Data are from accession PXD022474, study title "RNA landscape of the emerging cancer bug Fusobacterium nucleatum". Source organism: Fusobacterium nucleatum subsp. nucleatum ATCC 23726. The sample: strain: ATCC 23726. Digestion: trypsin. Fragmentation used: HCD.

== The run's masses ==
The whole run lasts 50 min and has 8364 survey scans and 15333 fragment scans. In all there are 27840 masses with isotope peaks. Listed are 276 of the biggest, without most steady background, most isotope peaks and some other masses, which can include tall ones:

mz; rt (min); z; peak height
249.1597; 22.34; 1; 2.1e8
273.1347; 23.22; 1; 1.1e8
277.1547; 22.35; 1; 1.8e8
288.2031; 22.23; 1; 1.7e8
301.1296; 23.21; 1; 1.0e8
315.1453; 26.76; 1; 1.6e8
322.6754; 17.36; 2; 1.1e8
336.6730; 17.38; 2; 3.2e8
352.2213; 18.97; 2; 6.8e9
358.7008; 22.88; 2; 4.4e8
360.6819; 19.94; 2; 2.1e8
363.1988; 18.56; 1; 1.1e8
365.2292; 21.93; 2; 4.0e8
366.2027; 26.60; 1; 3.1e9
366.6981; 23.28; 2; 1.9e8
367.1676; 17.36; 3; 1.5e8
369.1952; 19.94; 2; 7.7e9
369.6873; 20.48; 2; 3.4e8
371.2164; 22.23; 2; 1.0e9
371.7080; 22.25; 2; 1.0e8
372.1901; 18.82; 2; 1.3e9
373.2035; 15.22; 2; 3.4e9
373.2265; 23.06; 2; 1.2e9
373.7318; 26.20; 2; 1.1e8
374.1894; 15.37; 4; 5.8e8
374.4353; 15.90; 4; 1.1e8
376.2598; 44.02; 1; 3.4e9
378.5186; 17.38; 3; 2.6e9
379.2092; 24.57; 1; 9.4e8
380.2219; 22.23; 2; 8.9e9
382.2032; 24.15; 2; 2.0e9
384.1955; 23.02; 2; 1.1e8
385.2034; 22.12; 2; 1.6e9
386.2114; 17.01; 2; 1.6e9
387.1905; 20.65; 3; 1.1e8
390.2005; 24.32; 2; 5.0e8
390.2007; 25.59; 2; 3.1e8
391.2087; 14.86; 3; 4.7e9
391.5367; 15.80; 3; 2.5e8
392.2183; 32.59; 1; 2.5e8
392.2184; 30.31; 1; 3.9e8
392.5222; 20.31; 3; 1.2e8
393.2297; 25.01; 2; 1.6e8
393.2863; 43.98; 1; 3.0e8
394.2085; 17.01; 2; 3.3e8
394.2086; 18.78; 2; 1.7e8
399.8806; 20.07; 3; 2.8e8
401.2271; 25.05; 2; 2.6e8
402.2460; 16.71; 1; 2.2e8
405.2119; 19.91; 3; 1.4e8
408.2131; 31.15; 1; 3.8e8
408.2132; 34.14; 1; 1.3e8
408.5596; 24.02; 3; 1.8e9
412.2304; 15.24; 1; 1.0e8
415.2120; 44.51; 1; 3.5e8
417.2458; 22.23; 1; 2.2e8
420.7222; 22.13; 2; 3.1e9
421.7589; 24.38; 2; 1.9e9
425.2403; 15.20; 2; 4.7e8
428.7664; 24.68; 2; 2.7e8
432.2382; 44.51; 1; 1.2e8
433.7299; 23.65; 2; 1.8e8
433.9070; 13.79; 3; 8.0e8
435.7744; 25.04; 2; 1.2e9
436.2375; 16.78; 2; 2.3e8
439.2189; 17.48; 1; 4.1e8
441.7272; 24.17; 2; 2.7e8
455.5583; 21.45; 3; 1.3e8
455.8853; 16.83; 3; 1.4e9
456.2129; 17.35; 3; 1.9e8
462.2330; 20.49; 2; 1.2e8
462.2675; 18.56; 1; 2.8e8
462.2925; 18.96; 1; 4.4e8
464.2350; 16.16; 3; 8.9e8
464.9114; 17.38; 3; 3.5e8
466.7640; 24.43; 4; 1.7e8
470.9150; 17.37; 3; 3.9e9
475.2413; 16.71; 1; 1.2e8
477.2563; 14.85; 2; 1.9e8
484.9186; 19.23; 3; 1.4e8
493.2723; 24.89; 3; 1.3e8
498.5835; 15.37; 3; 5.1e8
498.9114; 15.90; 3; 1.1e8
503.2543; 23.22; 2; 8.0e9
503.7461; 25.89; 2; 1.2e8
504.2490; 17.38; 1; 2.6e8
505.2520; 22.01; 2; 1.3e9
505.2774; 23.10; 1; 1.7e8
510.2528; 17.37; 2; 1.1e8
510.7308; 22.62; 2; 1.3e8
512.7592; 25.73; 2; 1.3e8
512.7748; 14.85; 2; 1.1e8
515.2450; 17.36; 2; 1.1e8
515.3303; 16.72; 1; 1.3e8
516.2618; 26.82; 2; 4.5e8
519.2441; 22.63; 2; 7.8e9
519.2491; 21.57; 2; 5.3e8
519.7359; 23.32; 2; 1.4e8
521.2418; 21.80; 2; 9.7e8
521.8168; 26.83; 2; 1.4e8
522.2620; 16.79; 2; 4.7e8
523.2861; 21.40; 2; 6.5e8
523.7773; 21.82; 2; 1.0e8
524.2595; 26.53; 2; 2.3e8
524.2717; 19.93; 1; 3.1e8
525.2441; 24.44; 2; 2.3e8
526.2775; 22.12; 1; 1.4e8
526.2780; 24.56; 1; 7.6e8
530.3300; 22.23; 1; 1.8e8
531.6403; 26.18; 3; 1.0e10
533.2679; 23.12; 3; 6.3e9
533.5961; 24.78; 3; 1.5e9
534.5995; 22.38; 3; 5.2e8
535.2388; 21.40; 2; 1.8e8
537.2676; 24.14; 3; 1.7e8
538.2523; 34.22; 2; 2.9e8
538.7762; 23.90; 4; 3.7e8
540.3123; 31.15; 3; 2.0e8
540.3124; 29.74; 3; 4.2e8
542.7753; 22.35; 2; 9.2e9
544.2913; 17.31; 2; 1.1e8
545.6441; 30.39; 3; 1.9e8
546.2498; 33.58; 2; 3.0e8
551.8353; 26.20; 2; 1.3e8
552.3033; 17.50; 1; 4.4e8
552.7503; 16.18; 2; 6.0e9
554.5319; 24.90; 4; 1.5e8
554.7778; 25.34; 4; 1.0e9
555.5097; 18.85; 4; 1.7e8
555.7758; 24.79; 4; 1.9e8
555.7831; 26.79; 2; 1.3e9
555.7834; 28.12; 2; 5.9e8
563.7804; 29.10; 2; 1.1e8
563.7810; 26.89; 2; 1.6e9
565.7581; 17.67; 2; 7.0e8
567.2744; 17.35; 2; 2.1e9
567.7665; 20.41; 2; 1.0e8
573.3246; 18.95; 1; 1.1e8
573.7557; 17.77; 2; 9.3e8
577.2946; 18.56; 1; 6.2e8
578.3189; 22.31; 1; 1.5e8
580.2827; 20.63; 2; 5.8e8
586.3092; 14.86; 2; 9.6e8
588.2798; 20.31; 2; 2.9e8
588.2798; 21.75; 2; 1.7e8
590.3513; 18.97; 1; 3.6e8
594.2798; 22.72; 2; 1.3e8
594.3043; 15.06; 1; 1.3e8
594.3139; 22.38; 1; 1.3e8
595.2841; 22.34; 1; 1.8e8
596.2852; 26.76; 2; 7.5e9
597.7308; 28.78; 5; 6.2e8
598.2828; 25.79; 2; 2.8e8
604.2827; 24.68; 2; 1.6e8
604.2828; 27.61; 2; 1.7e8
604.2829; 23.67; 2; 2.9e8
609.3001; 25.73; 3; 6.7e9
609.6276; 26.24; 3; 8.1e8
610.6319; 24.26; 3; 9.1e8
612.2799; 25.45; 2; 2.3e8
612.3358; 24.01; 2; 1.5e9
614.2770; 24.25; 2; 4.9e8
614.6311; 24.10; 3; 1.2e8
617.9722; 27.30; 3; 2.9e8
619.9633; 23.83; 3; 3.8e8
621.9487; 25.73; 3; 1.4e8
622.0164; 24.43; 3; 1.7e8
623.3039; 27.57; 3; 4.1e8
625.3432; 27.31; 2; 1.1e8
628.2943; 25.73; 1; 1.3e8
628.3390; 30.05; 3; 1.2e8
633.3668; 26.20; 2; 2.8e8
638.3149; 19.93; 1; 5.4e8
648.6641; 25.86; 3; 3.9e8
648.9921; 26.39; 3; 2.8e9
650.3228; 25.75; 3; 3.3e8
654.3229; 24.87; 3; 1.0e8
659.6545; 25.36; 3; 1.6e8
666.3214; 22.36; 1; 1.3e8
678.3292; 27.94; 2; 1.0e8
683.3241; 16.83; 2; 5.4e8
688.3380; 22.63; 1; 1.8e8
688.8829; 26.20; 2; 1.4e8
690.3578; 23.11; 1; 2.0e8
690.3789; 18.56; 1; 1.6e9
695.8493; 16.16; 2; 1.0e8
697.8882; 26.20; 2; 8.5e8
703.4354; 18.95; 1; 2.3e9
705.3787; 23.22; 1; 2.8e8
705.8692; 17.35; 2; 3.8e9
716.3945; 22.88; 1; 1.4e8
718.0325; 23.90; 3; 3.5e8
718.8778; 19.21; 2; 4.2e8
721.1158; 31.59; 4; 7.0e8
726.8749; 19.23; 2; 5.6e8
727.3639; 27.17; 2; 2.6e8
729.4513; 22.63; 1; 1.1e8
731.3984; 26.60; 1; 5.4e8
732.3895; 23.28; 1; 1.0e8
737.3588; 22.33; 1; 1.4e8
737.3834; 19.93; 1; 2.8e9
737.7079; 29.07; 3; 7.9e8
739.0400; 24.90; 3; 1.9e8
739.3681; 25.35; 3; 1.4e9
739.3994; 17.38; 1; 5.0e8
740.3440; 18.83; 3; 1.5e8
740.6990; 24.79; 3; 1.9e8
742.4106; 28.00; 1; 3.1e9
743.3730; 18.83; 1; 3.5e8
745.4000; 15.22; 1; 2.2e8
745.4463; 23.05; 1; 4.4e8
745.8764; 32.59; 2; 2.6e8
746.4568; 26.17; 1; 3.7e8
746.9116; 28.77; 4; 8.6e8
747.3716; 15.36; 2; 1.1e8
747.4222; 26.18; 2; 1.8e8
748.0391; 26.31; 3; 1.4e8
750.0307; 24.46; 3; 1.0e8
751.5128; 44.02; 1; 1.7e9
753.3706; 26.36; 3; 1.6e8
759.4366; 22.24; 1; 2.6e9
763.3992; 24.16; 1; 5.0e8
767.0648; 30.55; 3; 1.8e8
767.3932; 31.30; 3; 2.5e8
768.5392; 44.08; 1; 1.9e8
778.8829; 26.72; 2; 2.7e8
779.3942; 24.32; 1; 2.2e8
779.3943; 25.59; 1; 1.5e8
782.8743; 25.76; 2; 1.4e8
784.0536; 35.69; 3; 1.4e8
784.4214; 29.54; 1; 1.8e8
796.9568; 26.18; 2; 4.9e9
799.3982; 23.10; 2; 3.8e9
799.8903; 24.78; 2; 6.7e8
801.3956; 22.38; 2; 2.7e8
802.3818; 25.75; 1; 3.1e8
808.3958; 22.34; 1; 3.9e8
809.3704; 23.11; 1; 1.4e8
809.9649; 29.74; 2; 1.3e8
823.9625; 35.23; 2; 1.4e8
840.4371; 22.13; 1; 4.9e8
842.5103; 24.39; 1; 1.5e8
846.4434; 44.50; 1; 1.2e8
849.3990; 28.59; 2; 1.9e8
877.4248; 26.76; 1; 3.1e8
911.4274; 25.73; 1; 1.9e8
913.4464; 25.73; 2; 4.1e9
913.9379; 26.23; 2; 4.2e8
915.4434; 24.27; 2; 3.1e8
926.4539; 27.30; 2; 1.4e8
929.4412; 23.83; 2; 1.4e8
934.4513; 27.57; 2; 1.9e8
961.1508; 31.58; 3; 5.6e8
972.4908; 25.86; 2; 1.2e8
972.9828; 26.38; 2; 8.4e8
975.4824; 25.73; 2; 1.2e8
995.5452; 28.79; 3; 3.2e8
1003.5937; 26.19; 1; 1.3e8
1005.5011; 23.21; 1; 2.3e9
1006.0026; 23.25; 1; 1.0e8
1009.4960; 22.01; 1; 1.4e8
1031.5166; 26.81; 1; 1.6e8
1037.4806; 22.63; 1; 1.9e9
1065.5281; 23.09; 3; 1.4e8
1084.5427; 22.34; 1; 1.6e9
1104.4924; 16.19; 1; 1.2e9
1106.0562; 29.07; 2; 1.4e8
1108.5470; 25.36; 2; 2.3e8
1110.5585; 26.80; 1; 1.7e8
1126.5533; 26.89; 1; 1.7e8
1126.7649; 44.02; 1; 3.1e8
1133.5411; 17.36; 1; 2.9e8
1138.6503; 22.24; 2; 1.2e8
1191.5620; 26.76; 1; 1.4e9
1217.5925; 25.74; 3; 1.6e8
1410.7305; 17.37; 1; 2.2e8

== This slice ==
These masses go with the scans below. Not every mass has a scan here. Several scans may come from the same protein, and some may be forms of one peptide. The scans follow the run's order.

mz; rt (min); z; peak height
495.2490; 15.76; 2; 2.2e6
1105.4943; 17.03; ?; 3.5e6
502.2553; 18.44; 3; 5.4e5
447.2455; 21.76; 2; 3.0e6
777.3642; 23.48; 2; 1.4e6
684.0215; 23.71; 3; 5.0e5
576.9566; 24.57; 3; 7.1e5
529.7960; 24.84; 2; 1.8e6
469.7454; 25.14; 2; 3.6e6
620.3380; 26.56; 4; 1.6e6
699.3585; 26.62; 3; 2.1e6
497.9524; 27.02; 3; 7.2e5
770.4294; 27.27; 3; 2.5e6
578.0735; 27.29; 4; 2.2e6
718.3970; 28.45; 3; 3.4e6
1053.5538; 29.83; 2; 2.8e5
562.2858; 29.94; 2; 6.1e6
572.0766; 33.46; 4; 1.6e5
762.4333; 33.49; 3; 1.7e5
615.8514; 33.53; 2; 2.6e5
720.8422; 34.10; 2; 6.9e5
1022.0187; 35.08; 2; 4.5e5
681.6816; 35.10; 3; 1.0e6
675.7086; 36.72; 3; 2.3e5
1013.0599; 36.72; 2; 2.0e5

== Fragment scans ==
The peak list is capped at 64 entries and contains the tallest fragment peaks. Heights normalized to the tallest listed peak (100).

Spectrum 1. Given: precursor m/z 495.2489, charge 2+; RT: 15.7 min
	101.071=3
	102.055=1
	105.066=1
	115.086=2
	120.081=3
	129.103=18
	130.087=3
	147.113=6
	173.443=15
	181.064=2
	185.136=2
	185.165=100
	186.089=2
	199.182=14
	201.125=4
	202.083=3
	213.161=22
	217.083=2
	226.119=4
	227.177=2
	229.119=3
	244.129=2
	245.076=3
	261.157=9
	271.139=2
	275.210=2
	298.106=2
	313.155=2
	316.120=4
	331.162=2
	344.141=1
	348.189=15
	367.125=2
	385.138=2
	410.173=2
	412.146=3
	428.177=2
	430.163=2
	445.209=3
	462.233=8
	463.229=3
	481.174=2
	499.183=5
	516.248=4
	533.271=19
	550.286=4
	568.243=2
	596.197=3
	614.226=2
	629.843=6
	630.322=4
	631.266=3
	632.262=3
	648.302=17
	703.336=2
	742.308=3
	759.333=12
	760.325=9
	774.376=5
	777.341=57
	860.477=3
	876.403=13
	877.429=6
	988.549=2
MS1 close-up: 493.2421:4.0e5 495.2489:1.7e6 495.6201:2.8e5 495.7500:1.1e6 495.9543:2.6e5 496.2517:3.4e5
Peptide matches:
#1 LVEDANSNK, 0.99
From: Heavy metal translocating P-type ATPase (HMPREF0397_1123, D5RD38)
Peak annotations: 147.11 = y1+, 261.16 = y2+, 348.19 = y3+, 462.23 = y4+, 533.27 = y5+, 648.30 = y6+, 777.34 = y7+, 876.40 = y8+, 213.16 = b2+, 129.10 = y1-H2O+, 130.09 = y1-NH3+, 244.13 = y2-NH3+, 331.16 = y3-NH3+, 445.21 = y4-NH3+, 516.25 = y5-NH3+, 631.27 = y6-NH3+, 759.33 = y7-H2O+, 185.17 = a2+, 186.09 = AN internal, 201.13 = VE-CO internal, 202.08 = NS internal, 217.08 = ED-CO internal, 229.12 = VE internal, 245.08 = ED internal, 102.06 = Imm-E

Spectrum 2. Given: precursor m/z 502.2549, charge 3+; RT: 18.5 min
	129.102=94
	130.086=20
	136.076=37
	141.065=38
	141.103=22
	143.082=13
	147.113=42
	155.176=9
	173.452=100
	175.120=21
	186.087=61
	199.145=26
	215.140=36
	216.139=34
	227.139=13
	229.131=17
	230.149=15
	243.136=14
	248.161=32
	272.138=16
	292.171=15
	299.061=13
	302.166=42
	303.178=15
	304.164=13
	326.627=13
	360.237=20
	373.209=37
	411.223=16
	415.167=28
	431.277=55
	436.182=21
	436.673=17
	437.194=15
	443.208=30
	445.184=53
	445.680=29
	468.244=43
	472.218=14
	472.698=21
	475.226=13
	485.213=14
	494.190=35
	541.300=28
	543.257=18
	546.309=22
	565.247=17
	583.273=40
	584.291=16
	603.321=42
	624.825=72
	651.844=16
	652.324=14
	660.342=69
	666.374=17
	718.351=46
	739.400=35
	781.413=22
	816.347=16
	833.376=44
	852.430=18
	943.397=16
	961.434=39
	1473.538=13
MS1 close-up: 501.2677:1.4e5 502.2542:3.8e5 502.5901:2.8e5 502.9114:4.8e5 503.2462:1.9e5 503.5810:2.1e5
Peptide matches:
#1 GGAAGNRPLQN[+0.9840]GYTK, 0.99
From: Autotransporter domain-containing protein (HMPREF0397_1414, D5RDX9)
Peak annotations: 147.11 = y1+, 248.16 = y2+, 411.22 = y3+, 468.24 = y4+, 583.27 = y5+, 624.83 = y11++, 660.34 = y12++, 186.09 = b3+, 584.29 = b7+, 129.10 = y1-H2O+, 130.09 = y1-NH3+, 230.15 = y2-H2O+, 136.08 = Imm-Y

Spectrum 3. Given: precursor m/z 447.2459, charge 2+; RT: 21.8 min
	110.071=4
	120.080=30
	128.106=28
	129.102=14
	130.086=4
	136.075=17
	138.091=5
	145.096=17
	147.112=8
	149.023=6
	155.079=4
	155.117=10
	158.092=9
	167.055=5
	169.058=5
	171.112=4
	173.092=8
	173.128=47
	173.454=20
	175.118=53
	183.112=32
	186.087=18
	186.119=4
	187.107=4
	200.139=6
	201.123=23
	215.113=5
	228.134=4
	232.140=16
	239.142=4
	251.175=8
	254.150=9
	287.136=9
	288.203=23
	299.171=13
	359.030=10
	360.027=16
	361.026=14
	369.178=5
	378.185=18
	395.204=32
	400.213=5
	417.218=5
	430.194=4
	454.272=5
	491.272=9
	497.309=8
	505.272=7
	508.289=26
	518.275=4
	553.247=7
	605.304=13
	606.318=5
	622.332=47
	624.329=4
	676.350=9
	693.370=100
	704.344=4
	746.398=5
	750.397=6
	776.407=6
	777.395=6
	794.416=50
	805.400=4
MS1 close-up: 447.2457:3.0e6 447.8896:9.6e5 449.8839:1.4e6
Peptide matches:
#1 VTANLYGR, 0.99
From: Autotransporter domain-containing protein (HMPREF0397_1414, D5RDX9)
Peak annotations: 175.12 = y1+, 232.14 = y2+, 395.20 = y3+, 508.29 = y4+, 622.33 = y5+, 693.37 = y6+, 794.42 = y7+, 201.12 = b2+, 158.09 = y1-NH3+, 215.11 = y2-NH3+, 605.30 = y5-NH3+, 676.35 = y6-NH3+, 776.41 = y7-H2O+, 777.40 = y7-NH3+, 183.11 = b2-H2O+, 254.15 = b3-H2O+, 369.18 = b4-NH3+, 173.13 = a2+, 145.10 = TA-CO internal, 173.09 = TA internal, 186.09 = AN internal, 200.14 = NL-CO internal, 228.13 = NL internal, 287.14 = TAN internal, 299.17 = ANL internal, 136.08 = Imm-Y

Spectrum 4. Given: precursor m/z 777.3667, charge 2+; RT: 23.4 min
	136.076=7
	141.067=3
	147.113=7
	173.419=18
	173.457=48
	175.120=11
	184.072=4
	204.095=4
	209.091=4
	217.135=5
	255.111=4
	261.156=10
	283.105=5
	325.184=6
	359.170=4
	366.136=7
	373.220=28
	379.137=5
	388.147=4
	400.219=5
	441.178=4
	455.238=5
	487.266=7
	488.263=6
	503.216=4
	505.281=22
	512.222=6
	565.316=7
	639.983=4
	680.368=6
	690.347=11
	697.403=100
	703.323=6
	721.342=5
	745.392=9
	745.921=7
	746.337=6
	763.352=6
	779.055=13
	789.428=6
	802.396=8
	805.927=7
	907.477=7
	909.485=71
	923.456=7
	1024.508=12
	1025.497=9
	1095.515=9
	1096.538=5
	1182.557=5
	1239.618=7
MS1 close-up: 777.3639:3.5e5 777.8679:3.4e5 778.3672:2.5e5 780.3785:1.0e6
Peptide matches:
#1 GAEGGSADPDPLNPTR, 0.99
From: Autotransporter domain-containing protein (HMPREF0397_1414, D5RDX9)
Peak annotations: 175.12 = y1+, 373.22 = y3+, 487.27 = y4+, 697.40 = y6+, 909.49 = y8+, 455.24 = y8++, 1024.51 = y9+, 1182.56 = y11+, 1239.62 = y12+, 680.37 = y6-NH3+, 441.18 = b6-H2O+

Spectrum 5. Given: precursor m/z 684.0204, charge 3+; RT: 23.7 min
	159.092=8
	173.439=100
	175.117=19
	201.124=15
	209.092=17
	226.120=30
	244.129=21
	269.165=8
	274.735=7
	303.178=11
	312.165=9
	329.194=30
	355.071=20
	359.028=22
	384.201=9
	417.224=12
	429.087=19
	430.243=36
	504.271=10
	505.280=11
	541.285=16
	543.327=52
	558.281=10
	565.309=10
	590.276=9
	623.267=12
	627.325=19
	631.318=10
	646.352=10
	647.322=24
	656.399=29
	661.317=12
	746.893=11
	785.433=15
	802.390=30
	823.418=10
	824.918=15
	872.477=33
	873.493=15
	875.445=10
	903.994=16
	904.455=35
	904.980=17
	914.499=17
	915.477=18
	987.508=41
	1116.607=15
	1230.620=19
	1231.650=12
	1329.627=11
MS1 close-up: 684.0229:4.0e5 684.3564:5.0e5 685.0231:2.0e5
Peptide matches:
#1 DKGTGVYVDKDSEIITPGR, 0.99
From: Autotransporter domain-containing protein (HMPREF0397_1414, D5RDX9)
Peak annotations: 175.12 = y1+, 329.19 = y3+, 430.24 = y4+, 543.33 = y5+, 656.40 = y6+, 785.43 = y7+, 872.48 = y8+, 987.51 = y9+, 1230.62 = y11+, 746.89 = y13++, 824.92 = y15++, 875.45 = y16++, 244.13 = b2+, 558.28 = b6+, 312.17 = y3-NH3+, 226.12 = b2-H2O+, 802.39 = b15-NH3++

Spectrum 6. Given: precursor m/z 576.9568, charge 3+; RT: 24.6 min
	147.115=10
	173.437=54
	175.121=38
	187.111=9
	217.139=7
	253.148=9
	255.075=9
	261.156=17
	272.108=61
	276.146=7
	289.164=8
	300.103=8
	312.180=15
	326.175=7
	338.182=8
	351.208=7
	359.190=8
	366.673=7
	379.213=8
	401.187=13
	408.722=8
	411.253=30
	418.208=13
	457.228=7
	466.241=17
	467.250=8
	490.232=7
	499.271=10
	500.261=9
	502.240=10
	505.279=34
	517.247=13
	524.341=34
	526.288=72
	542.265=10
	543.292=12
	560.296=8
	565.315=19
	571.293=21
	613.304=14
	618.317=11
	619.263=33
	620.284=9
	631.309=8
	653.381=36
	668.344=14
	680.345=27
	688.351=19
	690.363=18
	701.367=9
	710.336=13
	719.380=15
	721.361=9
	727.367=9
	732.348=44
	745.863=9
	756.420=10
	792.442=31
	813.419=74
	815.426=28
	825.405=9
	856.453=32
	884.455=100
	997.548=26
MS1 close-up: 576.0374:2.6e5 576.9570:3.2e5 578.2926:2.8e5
Peptide matches:
#1 M[+15.9949]KNDNLLAC[+57.0215]EIVHR, 0.99
From: Heavy metal translocating P-type ATPase (HMPREF0397_1123, D5RD38)
Peak annotations: 175.12 = y1+, 312.18 = y2+, 411.25 = y3+, 524.34 = y4+, 653.38 = y5+, 813.42 = y6+, 884.46 = y7+, 997.55 = y8+, 499.27 = y8++, 727.37 = y12++, 276.15 = b2+, 619.26 = b5+, 732.35 = b6+, 366.67 = b6++, 668.34 = b6-CH4SO+, 571.29 = parent-NH3+++, 502.24 = C[+57.0215]EIV internal

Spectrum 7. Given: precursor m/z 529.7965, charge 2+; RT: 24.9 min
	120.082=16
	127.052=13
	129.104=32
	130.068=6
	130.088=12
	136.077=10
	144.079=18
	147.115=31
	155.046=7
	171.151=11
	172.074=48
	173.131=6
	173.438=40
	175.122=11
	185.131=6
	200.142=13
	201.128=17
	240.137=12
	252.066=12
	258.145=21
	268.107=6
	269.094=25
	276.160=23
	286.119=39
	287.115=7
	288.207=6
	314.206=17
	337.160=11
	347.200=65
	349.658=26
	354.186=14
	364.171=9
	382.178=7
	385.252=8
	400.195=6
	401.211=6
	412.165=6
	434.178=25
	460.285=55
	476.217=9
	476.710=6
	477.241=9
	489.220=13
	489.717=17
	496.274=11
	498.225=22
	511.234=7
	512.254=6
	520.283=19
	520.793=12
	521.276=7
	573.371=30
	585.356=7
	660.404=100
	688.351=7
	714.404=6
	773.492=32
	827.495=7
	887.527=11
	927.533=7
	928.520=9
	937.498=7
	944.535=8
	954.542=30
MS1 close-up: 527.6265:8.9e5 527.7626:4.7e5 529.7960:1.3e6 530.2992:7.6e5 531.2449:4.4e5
Peptide matches:
#1 NGNISIIAEK, 0.99
From: Heavy metal translocating P-type ATPase (HMPREF0397_1123, D5RD38)
Peak annotations: 147.12 = y1+, 276.16 = y2+, 347.20 = y3+, 460.29 = y4+, 573.37 = y5+, 660.40 = y6+, 773.49 = y7+, 887.53 = y8+, 172.07 = b2+, 286.12 = b3+, 129.10 = y1-H2O+, 130.09 = y1-NH3+, 258.15 = y2-H2O+, 927.53 = y9-NH3+, 155.05 = b2-NH3+, 268.11 = b3-H2O+, 269.09 = b3-NH3+, 382.18 = b4-NH3+, 144.08 = a2+, 520.79 = parent-H2O++, 173.13 = IS-CO internal, 185.13 = IA internal, 201.13 = IS internal, 385.25 = SIIA internal

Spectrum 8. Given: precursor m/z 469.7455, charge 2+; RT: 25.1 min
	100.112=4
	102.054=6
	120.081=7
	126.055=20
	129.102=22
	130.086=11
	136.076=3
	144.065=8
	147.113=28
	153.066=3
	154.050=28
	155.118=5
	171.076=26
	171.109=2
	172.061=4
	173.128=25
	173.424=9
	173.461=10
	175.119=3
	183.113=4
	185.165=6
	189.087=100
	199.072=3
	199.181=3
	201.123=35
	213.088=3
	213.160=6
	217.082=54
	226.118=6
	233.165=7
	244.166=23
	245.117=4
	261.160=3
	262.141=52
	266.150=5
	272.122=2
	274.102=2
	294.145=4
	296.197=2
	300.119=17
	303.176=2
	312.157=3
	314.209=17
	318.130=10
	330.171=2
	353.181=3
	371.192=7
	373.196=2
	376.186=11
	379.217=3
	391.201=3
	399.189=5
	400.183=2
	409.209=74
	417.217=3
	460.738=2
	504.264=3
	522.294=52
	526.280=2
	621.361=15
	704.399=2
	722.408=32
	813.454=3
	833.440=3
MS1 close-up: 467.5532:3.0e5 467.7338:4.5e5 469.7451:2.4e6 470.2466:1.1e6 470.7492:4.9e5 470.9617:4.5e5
Peptide matches:
#1 SETVIFDK, 0.99
From: Heavy metal translocating P-type ATPase (HMPREF0397_1123, D5RD38)
Peak annotations: 147.11 = y1+, 262.14 = y2+, 409.21 = y3+, 522.29 = y4+, 621.36 = y5+, 722.41 = y6+, 217.08 = b2+, 318.13 = b3+, 129.10 = y1-H2O+, 130.09 = y1-NH3+, 245.12 = y2-NH3+, 391.20 = y3-H2O+, 704.40 = y6-H2O+, 833.44 = y7-H2O+, 199.07 = b2-H2O+, 300.12 = b3-H2O+, 399.19 = b4-H2O+, 189.09 = a2+, 460.74 = parent-H2O++, 173.13 = TV-CO internal, 183.11 = TV-H2O internal, 185.17 = VI-CO internal, 201.12 = TV internal, 213.16 = VI internal, 233.17 = IF-CO internal, 261.16 = IF internal, 296.20 = TVI-H2O internal, 314.21 = TVI internal, 376.19 = IFD internal, 102.05 = Imm-E, 120.08 = Imm-F

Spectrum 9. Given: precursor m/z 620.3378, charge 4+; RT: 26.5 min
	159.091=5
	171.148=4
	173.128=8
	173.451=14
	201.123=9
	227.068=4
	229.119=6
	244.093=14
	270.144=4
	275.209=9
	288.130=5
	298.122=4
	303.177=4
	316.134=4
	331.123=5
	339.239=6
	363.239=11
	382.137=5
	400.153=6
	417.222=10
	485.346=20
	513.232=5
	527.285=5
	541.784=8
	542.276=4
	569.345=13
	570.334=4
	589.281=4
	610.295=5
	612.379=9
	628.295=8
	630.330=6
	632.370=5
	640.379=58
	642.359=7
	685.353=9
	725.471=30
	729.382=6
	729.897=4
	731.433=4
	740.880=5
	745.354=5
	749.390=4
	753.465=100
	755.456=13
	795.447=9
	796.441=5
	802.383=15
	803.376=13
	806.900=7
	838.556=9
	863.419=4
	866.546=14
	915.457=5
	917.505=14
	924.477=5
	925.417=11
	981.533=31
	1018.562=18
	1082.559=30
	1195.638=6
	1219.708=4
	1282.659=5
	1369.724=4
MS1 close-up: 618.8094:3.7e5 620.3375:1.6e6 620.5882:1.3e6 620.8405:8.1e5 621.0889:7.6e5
Peptide matches:
#1 IIRGEALIDQSSITGEYM[+15.9949]PIKK, 0.99
From: Heavy metal translocating P-type ATPase (HMPREF0397_1123, D5RD38)
Peak annotations: 275.21 = y2+, 485.35 = y4+, 632.37 = y5+, 795.45 = y6+, 924.48 = y7+, 1082.56 = y9+, 541.78 = y9++, 1195.64 = y10+, 1282.66 = y11+, 1369.72 = y12+, 685.35 = y12++, 749.39 = y13++, 806.90 = y14++, 569.35 = b5+, 640.38 = b6+, 753.47 = b7+, 866.55 = b8+, 642.36 = b12++, 1018.56 = y9-CH4SO+, 740.88 = y13-NH3++, 915.46 = b17-NH3++, 725.47 = a7+, 838.56 = a8+, 173.13 = SI-CO internal, 201.12 = SI internal, 229.12 = ID internal, 244.09 = DQ internal, 339.24 = PIK internal

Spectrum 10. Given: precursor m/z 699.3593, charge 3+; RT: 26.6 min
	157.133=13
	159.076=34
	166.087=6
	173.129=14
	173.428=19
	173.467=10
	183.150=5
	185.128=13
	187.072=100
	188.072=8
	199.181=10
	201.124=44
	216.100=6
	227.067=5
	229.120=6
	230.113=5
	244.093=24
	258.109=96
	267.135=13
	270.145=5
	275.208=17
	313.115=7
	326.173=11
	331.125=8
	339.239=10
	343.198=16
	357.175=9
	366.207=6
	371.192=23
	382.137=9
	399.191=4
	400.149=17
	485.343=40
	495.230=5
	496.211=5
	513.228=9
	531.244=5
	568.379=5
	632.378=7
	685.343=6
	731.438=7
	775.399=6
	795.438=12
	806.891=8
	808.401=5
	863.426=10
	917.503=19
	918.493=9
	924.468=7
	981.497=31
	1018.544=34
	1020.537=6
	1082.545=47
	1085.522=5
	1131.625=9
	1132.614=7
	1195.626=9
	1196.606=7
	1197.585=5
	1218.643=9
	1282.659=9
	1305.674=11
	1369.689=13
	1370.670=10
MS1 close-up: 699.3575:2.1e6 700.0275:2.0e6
Relative to scan 9, the neutral mass is about 382.27 Da lighter. The peaks in common include scan 9's y5+, y6+, y7+, y9+, y10+, y11+, y12++ and y14++. Moved by the same mass: scan 9's b6+ to 258.11 (b3+ here), b7+ to 371.19 (b4+ here).
Peptide matches:
#1 GEALIDQSSITGEYM[+15.9949]PIKK, 0.99
From: Heavy metal translocating P-type ATPase (HMPREF0397_1123, D5RD38)
Peak annotations: 275.21 = y2+, 485.34 = y4+, 632.38 = y5+, 795.44 = y6+, 924.47 = y7+, 981.50 = y8+, 1082.55 = y9+, 1195.63 = y10+, 1282.66 = y11+, 1369.69 = y12+, 685.34 = y12++, 806.89 = y14++, 863.43 = y15++, 187.07 = b2+, 258.11 = b3+, 371.19 = b4+, 568.38 = y5-CH4SO+, 731.44 = y6-CH4SO+, 917.50 = y8-CH4SO+, 1018.54 = y9-CH4SO+, 1131.63 = y10-CH4SO+, 159.08 = a2+, 230.11 = a3+, 157.13 = AL-CO internal, 173.13 = SI-CO internal, 185.13 = AL internal, 201.12 = SI internal, 339.24 = PIK internal, 357.18 = IDQ internal, 188.07 = b2+ isotope

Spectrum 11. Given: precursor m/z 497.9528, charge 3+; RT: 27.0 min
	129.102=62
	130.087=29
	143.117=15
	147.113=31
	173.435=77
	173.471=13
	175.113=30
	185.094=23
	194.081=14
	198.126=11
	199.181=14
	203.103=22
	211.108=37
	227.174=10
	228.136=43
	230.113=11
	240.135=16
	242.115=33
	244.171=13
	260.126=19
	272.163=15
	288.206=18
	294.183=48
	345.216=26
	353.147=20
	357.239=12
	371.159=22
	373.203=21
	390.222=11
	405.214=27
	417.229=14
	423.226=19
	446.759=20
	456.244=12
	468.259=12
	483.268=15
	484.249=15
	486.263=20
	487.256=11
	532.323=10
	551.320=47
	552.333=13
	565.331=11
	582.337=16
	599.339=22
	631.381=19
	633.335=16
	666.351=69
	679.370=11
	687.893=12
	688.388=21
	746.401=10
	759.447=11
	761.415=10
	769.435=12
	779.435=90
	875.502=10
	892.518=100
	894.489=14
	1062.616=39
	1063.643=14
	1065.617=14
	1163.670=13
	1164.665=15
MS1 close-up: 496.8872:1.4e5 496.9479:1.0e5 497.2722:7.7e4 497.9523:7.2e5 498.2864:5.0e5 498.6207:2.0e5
Peptide matches:
#1 VQTTGIILDKEFK, 0.99
From: Autotransporter domain-containing protein (HMPREF0397_1414, D5RDX9)
Peak annotations: 147.11 = y1+, 294.18 = y2+, 423.23 = y3+, 551.32 = y4+, 666.35 = y5+, 779.44 = y6+, 390.22 = y6++, 892.52 = y7+, 446.76 = y7++, 1062.62 = y9+, 1163.67 = y10+, 582.34 = y10++, 228.14 = b2+, 487.26 = b5+, 129.10 = y1-H2O+, 130.09 = y1-NH3+, 405.21 = y3-H2O+, 761.42 = y6-H2O+, 875.50 = y7-NH3+, 687.89 = y12-H2O++, 688.39 = y12-NH3++, 211.11 = b2-NH3+, 185.09 = TT-H2O internal, 203.10 = TT internal, 230.11 = QT internal, 242.12 = TTG-H2O internal, 260.13 = TTG internal, 272.16 = TGI internal, 1164.67 = y10+ isotope

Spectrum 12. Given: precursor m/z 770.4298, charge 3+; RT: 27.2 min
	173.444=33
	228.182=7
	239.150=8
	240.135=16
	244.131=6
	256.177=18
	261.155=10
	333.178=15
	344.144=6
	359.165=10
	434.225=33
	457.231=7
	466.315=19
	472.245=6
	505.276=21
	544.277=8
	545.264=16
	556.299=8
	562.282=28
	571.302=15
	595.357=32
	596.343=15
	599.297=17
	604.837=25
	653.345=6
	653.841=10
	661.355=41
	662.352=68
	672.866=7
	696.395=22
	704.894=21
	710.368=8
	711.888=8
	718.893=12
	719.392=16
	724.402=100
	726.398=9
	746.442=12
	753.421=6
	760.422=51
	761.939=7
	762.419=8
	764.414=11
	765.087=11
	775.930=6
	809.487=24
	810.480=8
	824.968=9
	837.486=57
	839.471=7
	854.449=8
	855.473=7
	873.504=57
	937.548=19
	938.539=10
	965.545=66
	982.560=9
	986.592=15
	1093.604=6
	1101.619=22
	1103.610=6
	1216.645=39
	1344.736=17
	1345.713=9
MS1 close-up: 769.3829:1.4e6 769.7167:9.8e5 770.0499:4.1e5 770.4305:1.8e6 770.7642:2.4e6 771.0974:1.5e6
Peptide matches:
#1 RVPIEEIQKDDIIVVQTGEK, 0.99
From: Heavy metal translocating P-type ATPase (HMPREF0397_1123, D5RD38)
Peak annotations: 333.18 = y3+, 434.23 = y4+, 562.28 = y5+, 661.36 = y6+, 760.42 = y7+, 873.50 = y8+, 986.59 = y9+, 1101.62 = y10+, 1216.65 = y11+, 1344.74 = y12+, 256.18 = b2+, 466.32 = b4+, 595.36 = b5+, 724.40 = b6+, 837.49 = b7+, 965.55 = b8+, 604.84 = b10++, 662.35 = b11++, 718.89 = b12++, 824.97 = b14++, 938.54 = b16++, 544.28 = y5-H2O+, 545.26 = y5-NH3+, 239.15 = b2-NH3+, 653.35 = b11-H2O++, 653.84 = b11-NH3++, 228.18 = a2+, 809.49 = a7+, 937.55 = a8+, 244.13 = KD internal, 344.14 = DDI internal, 457.23 = DDII internal, 472.25 = KDDI internal, 719.39 = b12++ isotope

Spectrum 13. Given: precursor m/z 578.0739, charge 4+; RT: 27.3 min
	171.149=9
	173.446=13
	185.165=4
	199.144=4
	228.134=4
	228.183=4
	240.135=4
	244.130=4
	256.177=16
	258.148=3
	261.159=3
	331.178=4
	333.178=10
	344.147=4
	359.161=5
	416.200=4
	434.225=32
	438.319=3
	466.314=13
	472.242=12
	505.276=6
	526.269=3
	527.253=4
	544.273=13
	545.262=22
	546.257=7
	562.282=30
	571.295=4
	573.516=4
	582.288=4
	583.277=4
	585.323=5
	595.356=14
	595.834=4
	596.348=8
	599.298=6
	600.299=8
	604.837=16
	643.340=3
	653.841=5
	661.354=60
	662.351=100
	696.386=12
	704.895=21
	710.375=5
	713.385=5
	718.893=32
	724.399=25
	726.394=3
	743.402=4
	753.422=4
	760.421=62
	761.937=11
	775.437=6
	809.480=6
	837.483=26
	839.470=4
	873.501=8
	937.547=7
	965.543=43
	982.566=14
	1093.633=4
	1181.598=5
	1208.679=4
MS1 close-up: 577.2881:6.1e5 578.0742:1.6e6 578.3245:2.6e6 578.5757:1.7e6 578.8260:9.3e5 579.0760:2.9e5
Same neutral mass as scan 12, at another charge and at about the same time. The peaks in common include scan 12's b11++, b12++, y3+, y4+, y5+, y6+, y7+ and y8+.
Peptide matches:
#1 RVPIEEIQKDDIIVVQTGEK, 0.99
From: Heavy metal translocating P-type ATPase (HMPREF0397_1123, D5RD38)
Peak annotations: 333.18 = y3+, 434.23 = y4+, 562.28 = y5+, 661.35 = y6+, 331.18 = y6++, 760.42 = y7+, 873.50 = y8+, 256.18 = b2+, 466.31 = b4+, 595.36 = b5+, 724.40 = b6+, 837.48 = b7+, 965.54 = b8+, 1093.63 = b9+, 1208.68 = b10+, 604.84 = b10++, 662.35 = b11++, 718.89 = b12++, 775.44 = b13++, 258.15 = y2-H2O+, 544.27 = y5-H2O+, 545.26 = y5-NH3+, 643.34 = y6-H2O+, 743.40 = y7-NH3+, 595.83 = b10-H2O++, 653.84 = b11-NH3++, 710.38 = b12-NH3++, 228.18 = a2+, 438.32 = a4+, 937.55 = a8+, 171.15 = VV-CO internal, 199.14 = VV internal, 228.13 = VQ internal, 244.13 = KD internal, 344.15 = DDI internal, 472.24 = KDDI internal

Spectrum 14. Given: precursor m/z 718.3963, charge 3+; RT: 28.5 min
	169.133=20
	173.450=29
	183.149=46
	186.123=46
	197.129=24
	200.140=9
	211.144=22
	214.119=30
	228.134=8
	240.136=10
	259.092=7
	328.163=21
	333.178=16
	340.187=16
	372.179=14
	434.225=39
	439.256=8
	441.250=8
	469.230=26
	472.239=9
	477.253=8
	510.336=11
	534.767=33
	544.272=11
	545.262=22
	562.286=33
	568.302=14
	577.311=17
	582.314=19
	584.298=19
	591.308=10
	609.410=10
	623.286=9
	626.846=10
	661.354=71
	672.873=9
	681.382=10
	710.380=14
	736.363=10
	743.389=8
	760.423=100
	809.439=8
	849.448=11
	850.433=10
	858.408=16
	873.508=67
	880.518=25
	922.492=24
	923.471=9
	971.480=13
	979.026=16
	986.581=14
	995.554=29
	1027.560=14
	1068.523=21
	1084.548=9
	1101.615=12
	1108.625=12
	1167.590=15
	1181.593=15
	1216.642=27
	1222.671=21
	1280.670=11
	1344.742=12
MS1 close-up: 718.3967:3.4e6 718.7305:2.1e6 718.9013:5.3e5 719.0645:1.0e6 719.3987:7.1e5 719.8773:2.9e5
Compared with scan 13, this peptide measures about 156.10 Da lighter. The peaks in common include scan 13's y3+, y4+, y5+, y6+, y7+ and y8+. Moved by the same mass, divided by the ion's charge: that scan's b5+ to 439.26 (b4+ here), b6+ to 568.30 (b5+ here), b7+ to 681.38 (b6+ here), b8+ to 809.44 (b7+ here), b11++ to 584.30 (b10++ here).
Peptide matches:
#1 VPIEEIQKDDIIVVQTGEK, 0.99
From: Heavy metal translocating P-type ATPase (HMPREF0397_1123, D5RD38)
Peak annotations: 333.18 = y3+, 434.23 = y4+, 562.29 = y5+, 661.35 = y6+, 760.42 = y7+, 873.51 = y8+, 986.58 = y9+, 1101.62 = y10+, 1216.64 = y11+, 1344.74 = y12+, 672.87 = y12++, 922.49 = y16++, 979.03 = y17++, 1027.56 = y18++, 197.13 = b2+, 439.26 = b4+, 568.30 = b5+, 681.38 = b6+, 809.44 = b7+, 1167.59 = b10+, 584.30 = b10++, 1280.67 = b11+, 544.27 = y5-H2O+, 545.26 = y5-NH3+, 743.39 = y7-NH3+, 849.45 = y15-NH3++, 169.13 = a2+, 183.15 = PI-CO internal, 200.14 = VQ-CO internal, 211.14 = PI internal, 228.13 = VQ internal, 259.09 = EE internal, 340.19 = PIE internal, 372.18 = IEE internal, 469.23 = PIEE internal, 472.24 = KDDI internal, 582.31 = PIEEI internal

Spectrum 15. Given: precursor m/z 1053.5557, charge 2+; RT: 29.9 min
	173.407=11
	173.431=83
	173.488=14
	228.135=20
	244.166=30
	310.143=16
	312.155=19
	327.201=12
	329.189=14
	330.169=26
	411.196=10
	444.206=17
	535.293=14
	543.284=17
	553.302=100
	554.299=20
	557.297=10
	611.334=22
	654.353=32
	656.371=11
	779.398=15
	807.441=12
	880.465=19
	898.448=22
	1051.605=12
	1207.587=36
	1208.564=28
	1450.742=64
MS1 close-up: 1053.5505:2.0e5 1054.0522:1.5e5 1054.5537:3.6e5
Peptide matches:
#1 LDTLNVPSSEPLSVTPPDPK, 0.90
From: Autotransporter domain-containing protein (HMPREF0397_1414, D5RDX9)
Peak annotations: 244.17 = y2+, 553.30 = y5+, 654.35 = y6+, 1450.74 = y14+, 330.17 = b3+, 557.30 = b5+, 656.37 = b6+, 535.29 = y5-H2O+, 880.47 = y17-NH3++, 312.16 = b3-H2O+, 228.14 = LN internal, 310.14 = PPD internal

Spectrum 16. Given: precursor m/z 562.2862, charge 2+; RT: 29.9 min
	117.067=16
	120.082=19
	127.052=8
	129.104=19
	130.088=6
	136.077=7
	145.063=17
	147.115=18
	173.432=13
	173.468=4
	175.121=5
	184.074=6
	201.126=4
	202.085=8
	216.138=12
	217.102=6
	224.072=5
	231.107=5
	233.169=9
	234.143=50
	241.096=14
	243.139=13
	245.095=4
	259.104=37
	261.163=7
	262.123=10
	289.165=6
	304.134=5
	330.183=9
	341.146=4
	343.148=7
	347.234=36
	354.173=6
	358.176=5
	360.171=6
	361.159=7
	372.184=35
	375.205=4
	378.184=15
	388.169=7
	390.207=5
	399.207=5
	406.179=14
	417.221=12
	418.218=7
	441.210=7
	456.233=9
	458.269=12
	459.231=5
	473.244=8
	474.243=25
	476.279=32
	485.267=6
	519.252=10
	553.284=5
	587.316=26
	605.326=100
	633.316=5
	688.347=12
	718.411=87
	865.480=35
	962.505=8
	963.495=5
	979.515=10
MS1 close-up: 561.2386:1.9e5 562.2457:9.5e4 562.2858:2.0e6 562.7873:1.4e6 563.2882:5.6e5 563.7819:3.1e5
Peptide matches:
#1 GSNFIEELSK, 0.99
From: Heavy metal translocating P-type ATPase (HMPREF0397_1123, D5RD38)
Peak annotations: 147.12 = y1+, 234.14 = y2+, 347.23 = y3+, 476.28 = y4+, 605.33 = y5+, 718.41 = y6+, 865.48 = y7+, 979.52 = y8+, 145.06 = b2+, 259.10 = b3+, 406.18 = b4+, 129.10 = y1-H2O+, 130.09 = y1-NH3+, 216.14 = y2-H2O+, 458.27 = y4-H2O+, 587.32 = y5-H2O+, 962.51 = y8-NH3+, 127.05 = b2-H2O+, 241.10 = b3-H2O+, 388.17 = b4-H2O+, 117.07 = a2+, 231.11 = a3+, 378.18 = a4+, 553.28 = parent-H2O++, 184.07 = SN-H2O internal, 201.13 = LS internal, 202.09 = SN internal, 233.17 = FI-CO internal, 243.14 = IE internal, 261.16 = FI internal, 262.12 = NF internal, 354.17 = IEE-H2O internal, 372.18 = IEE internal, 375.21 = NFI internal, 390.21 = FIE internal, 485.27 = IEEL internal, 519.25 = FIEE internal, 120.08 = Imm-F

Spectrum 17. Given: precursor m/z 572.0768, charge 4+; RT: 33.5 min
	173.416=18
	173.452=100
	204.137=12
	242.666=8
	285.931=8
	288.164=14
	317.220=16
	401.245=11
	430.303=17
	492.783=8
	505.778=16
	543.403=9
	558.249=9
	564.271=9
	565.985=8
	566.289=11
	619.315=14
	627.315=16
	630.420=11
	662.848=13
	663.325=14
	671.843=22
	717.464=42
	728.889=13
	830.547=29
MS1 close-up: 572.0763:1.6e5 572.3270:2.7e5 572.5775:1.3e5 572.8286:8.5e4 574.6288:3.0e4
Peptide matches:
#1 NKRPNADTLSSSAIISSILLGK, 0.90
From: Heavy metal translocating P-type ATPase (HMPREF0397_1123, D5RD38)
Peak annotations: 204.14 = y2+, 317.22 = y3+, 430.30 = y4+, 630.42 = y6+, 717.46 = y7+, 830.55 = y8+, 505.78 = b9++, 671.84 = b13++, 627.32 = b12-H2O++, 662.85 = b13-H2O++, 663.33 = b13-NH3++, 401.25 = IISS internal

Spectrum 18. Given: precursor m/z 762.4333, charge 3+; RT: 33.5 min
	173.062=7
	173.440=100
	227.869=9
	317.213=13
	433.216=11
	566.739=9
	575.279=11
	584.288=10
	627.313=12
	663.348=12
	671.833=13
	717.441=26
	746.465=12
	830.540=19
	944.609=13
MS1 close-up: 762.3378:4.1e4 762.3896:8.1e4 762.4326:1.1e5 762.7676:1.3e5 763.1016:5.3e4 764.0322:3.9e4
The same neutral mass as scan 17, in a different charge state and at about the same time. Shared peaks include that scan's b13++, y3+ and y8+.
Peptide matches:
#1 NKRPNADTLSSSAIISSILLGK, 0.60
#2 anything else, 0.40
From: Heavy metal translocating P-type ATPase (HMPREF0397_1123, D5RD38), if the peptide is right
Peak annotations: 317.21 = y3+, 717.44 = y7+, 830.54 = y8+, 671.83 = b13++, 584.29 = b11-NH3++, 627.31 = b12-H2O++

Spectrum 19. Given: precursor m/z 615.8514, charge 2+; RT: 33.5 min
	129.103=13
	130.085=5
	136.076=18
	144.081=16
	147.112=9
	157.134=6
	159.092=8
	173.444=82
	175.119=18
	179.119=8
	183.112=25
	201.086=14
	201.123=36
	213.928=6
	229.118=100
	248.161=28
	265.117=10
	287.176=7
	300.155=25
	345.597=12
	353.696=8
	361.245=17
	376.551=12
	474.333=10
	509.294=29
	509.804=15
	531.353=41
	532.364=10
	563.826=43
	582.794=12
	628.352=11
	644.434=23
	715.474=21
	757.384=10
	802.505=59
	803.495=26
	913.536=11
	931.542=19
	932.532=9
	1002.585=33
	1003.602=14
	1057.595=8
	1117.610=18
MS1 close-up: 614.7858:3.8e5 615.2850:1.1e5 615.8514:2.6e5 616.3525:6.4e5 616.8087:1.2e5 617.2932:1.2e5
Peptide matches:
#1 LDAESAIGLLTK, 0.99
From: Autotransporter domain-containing protein (HMPREF0397_1414, D5RDX9)
Peak annotations: 147.11 = y1+, 248.16 = y2+, 361.25 = y3+, 474.33 = y4+, 531.35 = y5+, 644.43 = y6+, 715.47 = y7+, 802.51 = y8+, 931.54 = y9+, 1002.59 = y10+, 1117.61 = y11+, 229.12 = b2+, 300.16 = b3+, 757.38 = b8+, 129.10 = y1-H2O+, 130.09 = y1-NH3+, 913.54 = y9-H2O+, 201.12 = a2+, 201.09 = AE internal

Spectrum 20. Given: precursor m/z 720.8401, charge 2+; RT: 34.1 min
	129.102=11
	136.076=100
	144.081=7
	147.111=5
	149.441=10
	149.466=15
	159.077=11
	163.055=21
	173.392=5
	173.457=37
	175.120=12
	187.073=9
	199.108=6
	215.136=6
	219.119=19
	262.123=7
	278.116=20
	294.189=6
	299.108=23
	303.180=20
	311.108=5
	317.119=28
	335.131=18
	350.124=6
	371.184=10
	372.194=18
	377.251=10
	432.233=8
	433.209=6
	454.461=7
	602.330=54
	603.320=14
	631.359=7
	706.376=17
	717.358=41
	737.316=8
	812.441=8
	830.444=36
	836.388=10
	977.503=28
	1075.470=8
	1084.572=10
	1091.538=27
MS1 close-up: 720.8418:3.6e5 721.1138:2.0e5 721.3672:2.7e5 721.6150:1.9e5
Peptide matches:
#1 DAYNFLDGLEQR, 0.99
From: Autotransporter domain-containing protein (HMPREF0397_1414, D5RDX9)
Peak annotations: 175.12 = y1+, 303.18 = y2+, 602.33 = y5+, 717.36 = y6+, 830.44 = y7+, 977.50 = y8+, 187.07 = b2+, 812.44 = y7-H2O+, 159.08 = a2+, 262.12 = NF internal, 278.12 = YN internal, 433.21 = FLDG internal, 136.08 = Imm-Y

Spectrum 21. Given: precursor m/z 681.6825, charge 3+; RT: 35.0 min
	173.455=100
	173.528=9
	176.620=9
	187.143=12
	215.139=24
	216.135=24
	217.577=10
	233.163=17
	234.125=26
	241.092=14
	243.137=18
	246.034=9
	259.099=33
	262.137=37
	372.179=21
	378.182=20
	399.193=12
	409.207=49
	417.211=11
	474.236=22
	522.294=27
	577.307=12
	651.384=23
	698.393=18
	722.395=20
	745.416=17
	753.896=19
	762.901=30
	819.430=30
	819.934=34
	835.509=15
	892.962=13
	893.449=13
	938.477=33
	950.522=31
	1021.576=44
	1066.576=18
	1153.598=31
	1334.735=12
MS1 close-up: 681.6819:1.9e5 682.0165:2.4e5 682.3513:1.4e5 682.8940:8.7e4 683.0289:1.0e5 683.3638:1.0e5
Against scan 16, the neutral mass is about 919.47 Da heavier. Shared peaks include that scan's b3+. Moved by the same mass: scan 16's y1+ to 1066.58 (y9+ here), y2+ to 1153.60 (y10+ here).
Peptide matches:
#1 GSNFIEELSKSETVIFDK, 0.99
From: Heavy metal translocating P-type ATPase (HMPREF0397_1123, D5RD38)
Peak annotations: 262.14 = y2+, 409.21 = y3+, 522.29 = y4+, 722.40 = y6+, 938.48 = y8+, 1066.58 = y9+, 1153.60 = y10+, 577.31 = y10++, 762.90 = y13++, 819.43 = y14++, 892.96 = y15++, 259.10 = b3+, 753.90 = y13-H2O++, 241.09 = b3-H2O+, 216.14 = SK internal, 819.93 = y14++ isotope

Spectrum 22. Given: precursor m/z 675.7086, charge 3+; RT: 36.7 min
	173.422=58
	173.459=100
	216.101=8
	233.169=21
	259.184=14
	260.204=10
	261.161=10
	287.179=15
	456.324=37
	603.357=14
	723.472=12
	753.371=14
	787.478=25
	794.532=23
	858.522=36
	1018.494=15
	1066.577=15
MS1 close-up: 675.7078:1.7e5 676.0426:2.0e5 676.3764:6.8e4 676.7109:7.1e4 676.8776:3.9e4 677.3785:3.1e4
Peptide matches:
#1 FLNYNTLSTLALAM[+15.9949]PVLK, 0.90
From: Heavy metal translocating P-type ATPase (HMPREF0397_1123, D5RD38)
Peak annotations: 260.20 = y2+, 456.32 = y4+, 603.36 = y5+, 787.48 = y7+, 858.52 = y8+, 261.16 = b2+, 753.37 = b6+, 233.17 = a2+

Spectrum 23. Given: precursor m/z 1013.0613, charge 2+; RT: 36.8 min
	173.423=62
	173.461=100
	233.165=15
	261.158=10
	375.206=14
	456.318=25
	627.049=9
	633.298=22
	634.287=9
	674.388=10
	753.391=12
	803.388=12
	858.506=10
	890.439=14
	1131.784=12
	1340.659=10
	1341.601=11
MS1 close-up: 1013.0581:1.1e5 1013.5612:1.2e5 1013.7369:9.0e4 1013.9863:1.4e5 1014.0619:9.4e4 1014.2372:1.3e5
Same neutral mass as scan 22, at another charge and at about the same time. Recurring here: scan 22's b2+, y4+ and y8+.
Peptide matches:
#1 FLNYNTLSTLALAM[+15.9949]PVLK, 0.90
From: Heavy metal translocating P-type ATPase (HMPREF0397_1123, D5RD38)
Peak annotations: 456.32 = y4+, 674.39 = y6+, 858.51 = y8+, 261.16 = b2+, 375.21 = b3+, 634.29 = b5-H2O+, 233.17 = a2+

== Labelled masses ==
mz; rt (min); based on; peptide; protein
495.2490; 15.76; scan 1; LVEDANSNK; Heavy metal translocating P-type ATPase (D5RD38)
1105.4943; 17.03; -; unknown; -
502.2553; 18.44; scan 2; GGAAGNRPLQN[+0.9840]GYTK; Autotransporter domain-containing protein (D5RDX9)
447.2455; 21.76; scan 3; VTANLYGR; Autotransporter domain-containing protein (D5RDX9)
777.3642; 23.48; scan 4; GAEGGSADPDPLNPTR; Autotransporter domain-containing protein (D5RDX9)
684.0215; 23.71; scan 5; DKGTGVYVDKDSEIITPGR; Autotransporter domain-containing protein (D5RDX9)
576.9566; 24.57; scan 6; M[+15.9949]KNDNLLAC[+57.0215]EIVHR; Heavy metal translocating P-type ATPase (D5RD38)
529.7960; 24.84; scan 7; NGNISIIAEK; Heavy metal translocating P-type ATPase (D5RD38)
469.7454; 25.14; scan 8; SETVIFDK; Heavy metal translocating P-type ATPase (D5RD38)
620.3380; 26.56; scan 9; IIRGEALIDQSSITGEYM[+15.9949]PIKK; Heavy metal translocating P-type ATPase (D5RD38)
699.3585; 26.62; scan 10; GEALIDQSSITGEYM[+15.9949]PIKK; Heavy metal translocating P-type ATPase (D5RD38)
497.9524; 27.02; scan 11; VQTTGIILDKEFK; Autotransporter domain-containing protein (D5RDX9)
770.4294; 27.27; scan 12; RVPIEEIQKDDIIVVQTGEK; Heavy metal translocating P-type ATPase (D5RD38)
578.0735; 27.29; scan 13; RVPIEEIQKDDIIVVQTGEK; Heavy metal translocating P-type ATPase (D5RD38)
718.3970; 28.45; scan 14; VPIEEIQKDDIIVVQTGEK; Heavy metal translocating P-type ATPase (D5RD38)
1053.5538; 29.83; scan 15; LDTLNVPSSEPLSVTPPDPK; Autotransporter domain-containing protein (D5RDX9)
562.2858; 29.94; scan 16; GSNFIEELSK; Heavy metal translocating P-type ATPase (D5RD38)
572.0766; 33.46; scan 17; NKRPNADTLSSSAIISSILLGK; Heavy metal translocating P-type ATPase (D5RD38)
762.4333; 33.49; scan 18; NKRPNADTLSSSAIISSILLGK (uncertain); Heavy metal translocating P-type ATPase (D5RD38), if the peptide is right
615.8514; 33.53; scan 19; LDAESAIGLLTK; Autotransporter domain-containing protein (D5RDX9)
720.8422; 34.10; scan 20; DAYNFLDGLEQR; Autotransporter domain-containing protein (D5RDX9)
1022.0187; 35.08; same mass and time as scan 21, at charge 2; GSNFIEELSKSETVIFDK; Heavy metal translocating P-type ATPase (D5RD38)
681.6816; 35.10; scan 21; GSNFIEELSKSETVIFDK; Heavy metal translocating P-type ATPase (D5RD38)
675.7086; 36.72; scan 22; FLNYNTLSTLALAM[+15.9949]PVLK; Heavy metal translocating P-type ATPase (D5RD38)
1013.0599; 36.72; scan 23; FLNYNTLSTLALAM[+15.9949]PVLK; Heavy metal translocating P-type ATPase (D5RD38)

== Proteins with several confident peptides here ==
- Scans 1, 6, 7, 8, 9, 10, 12, 13, 14, 16, 17, 21, 22 and 23: 12 peptides of Heavy metal translocating P-type ATPase (HMPREF0397_1123, D5RD38). These scans cover residues 1-14, 145-162, 171-192, 243-262, 269-290, 304-313, 326-334 and 405-422 of its 735 residues. Scan 18 may belong here too.
- Scans 2, 3, 4, 5, 11, 15, 19 and 20: 8 peptides of Autotransporter domain-containing protein (HMPREF0397_1414, D5RDX9). These scans cover residues 228-247, 402-417, 433-440, 560-574, 1364-1382, 1792-1803, 2000-2011 and 2058-2070 of its 2072 residues.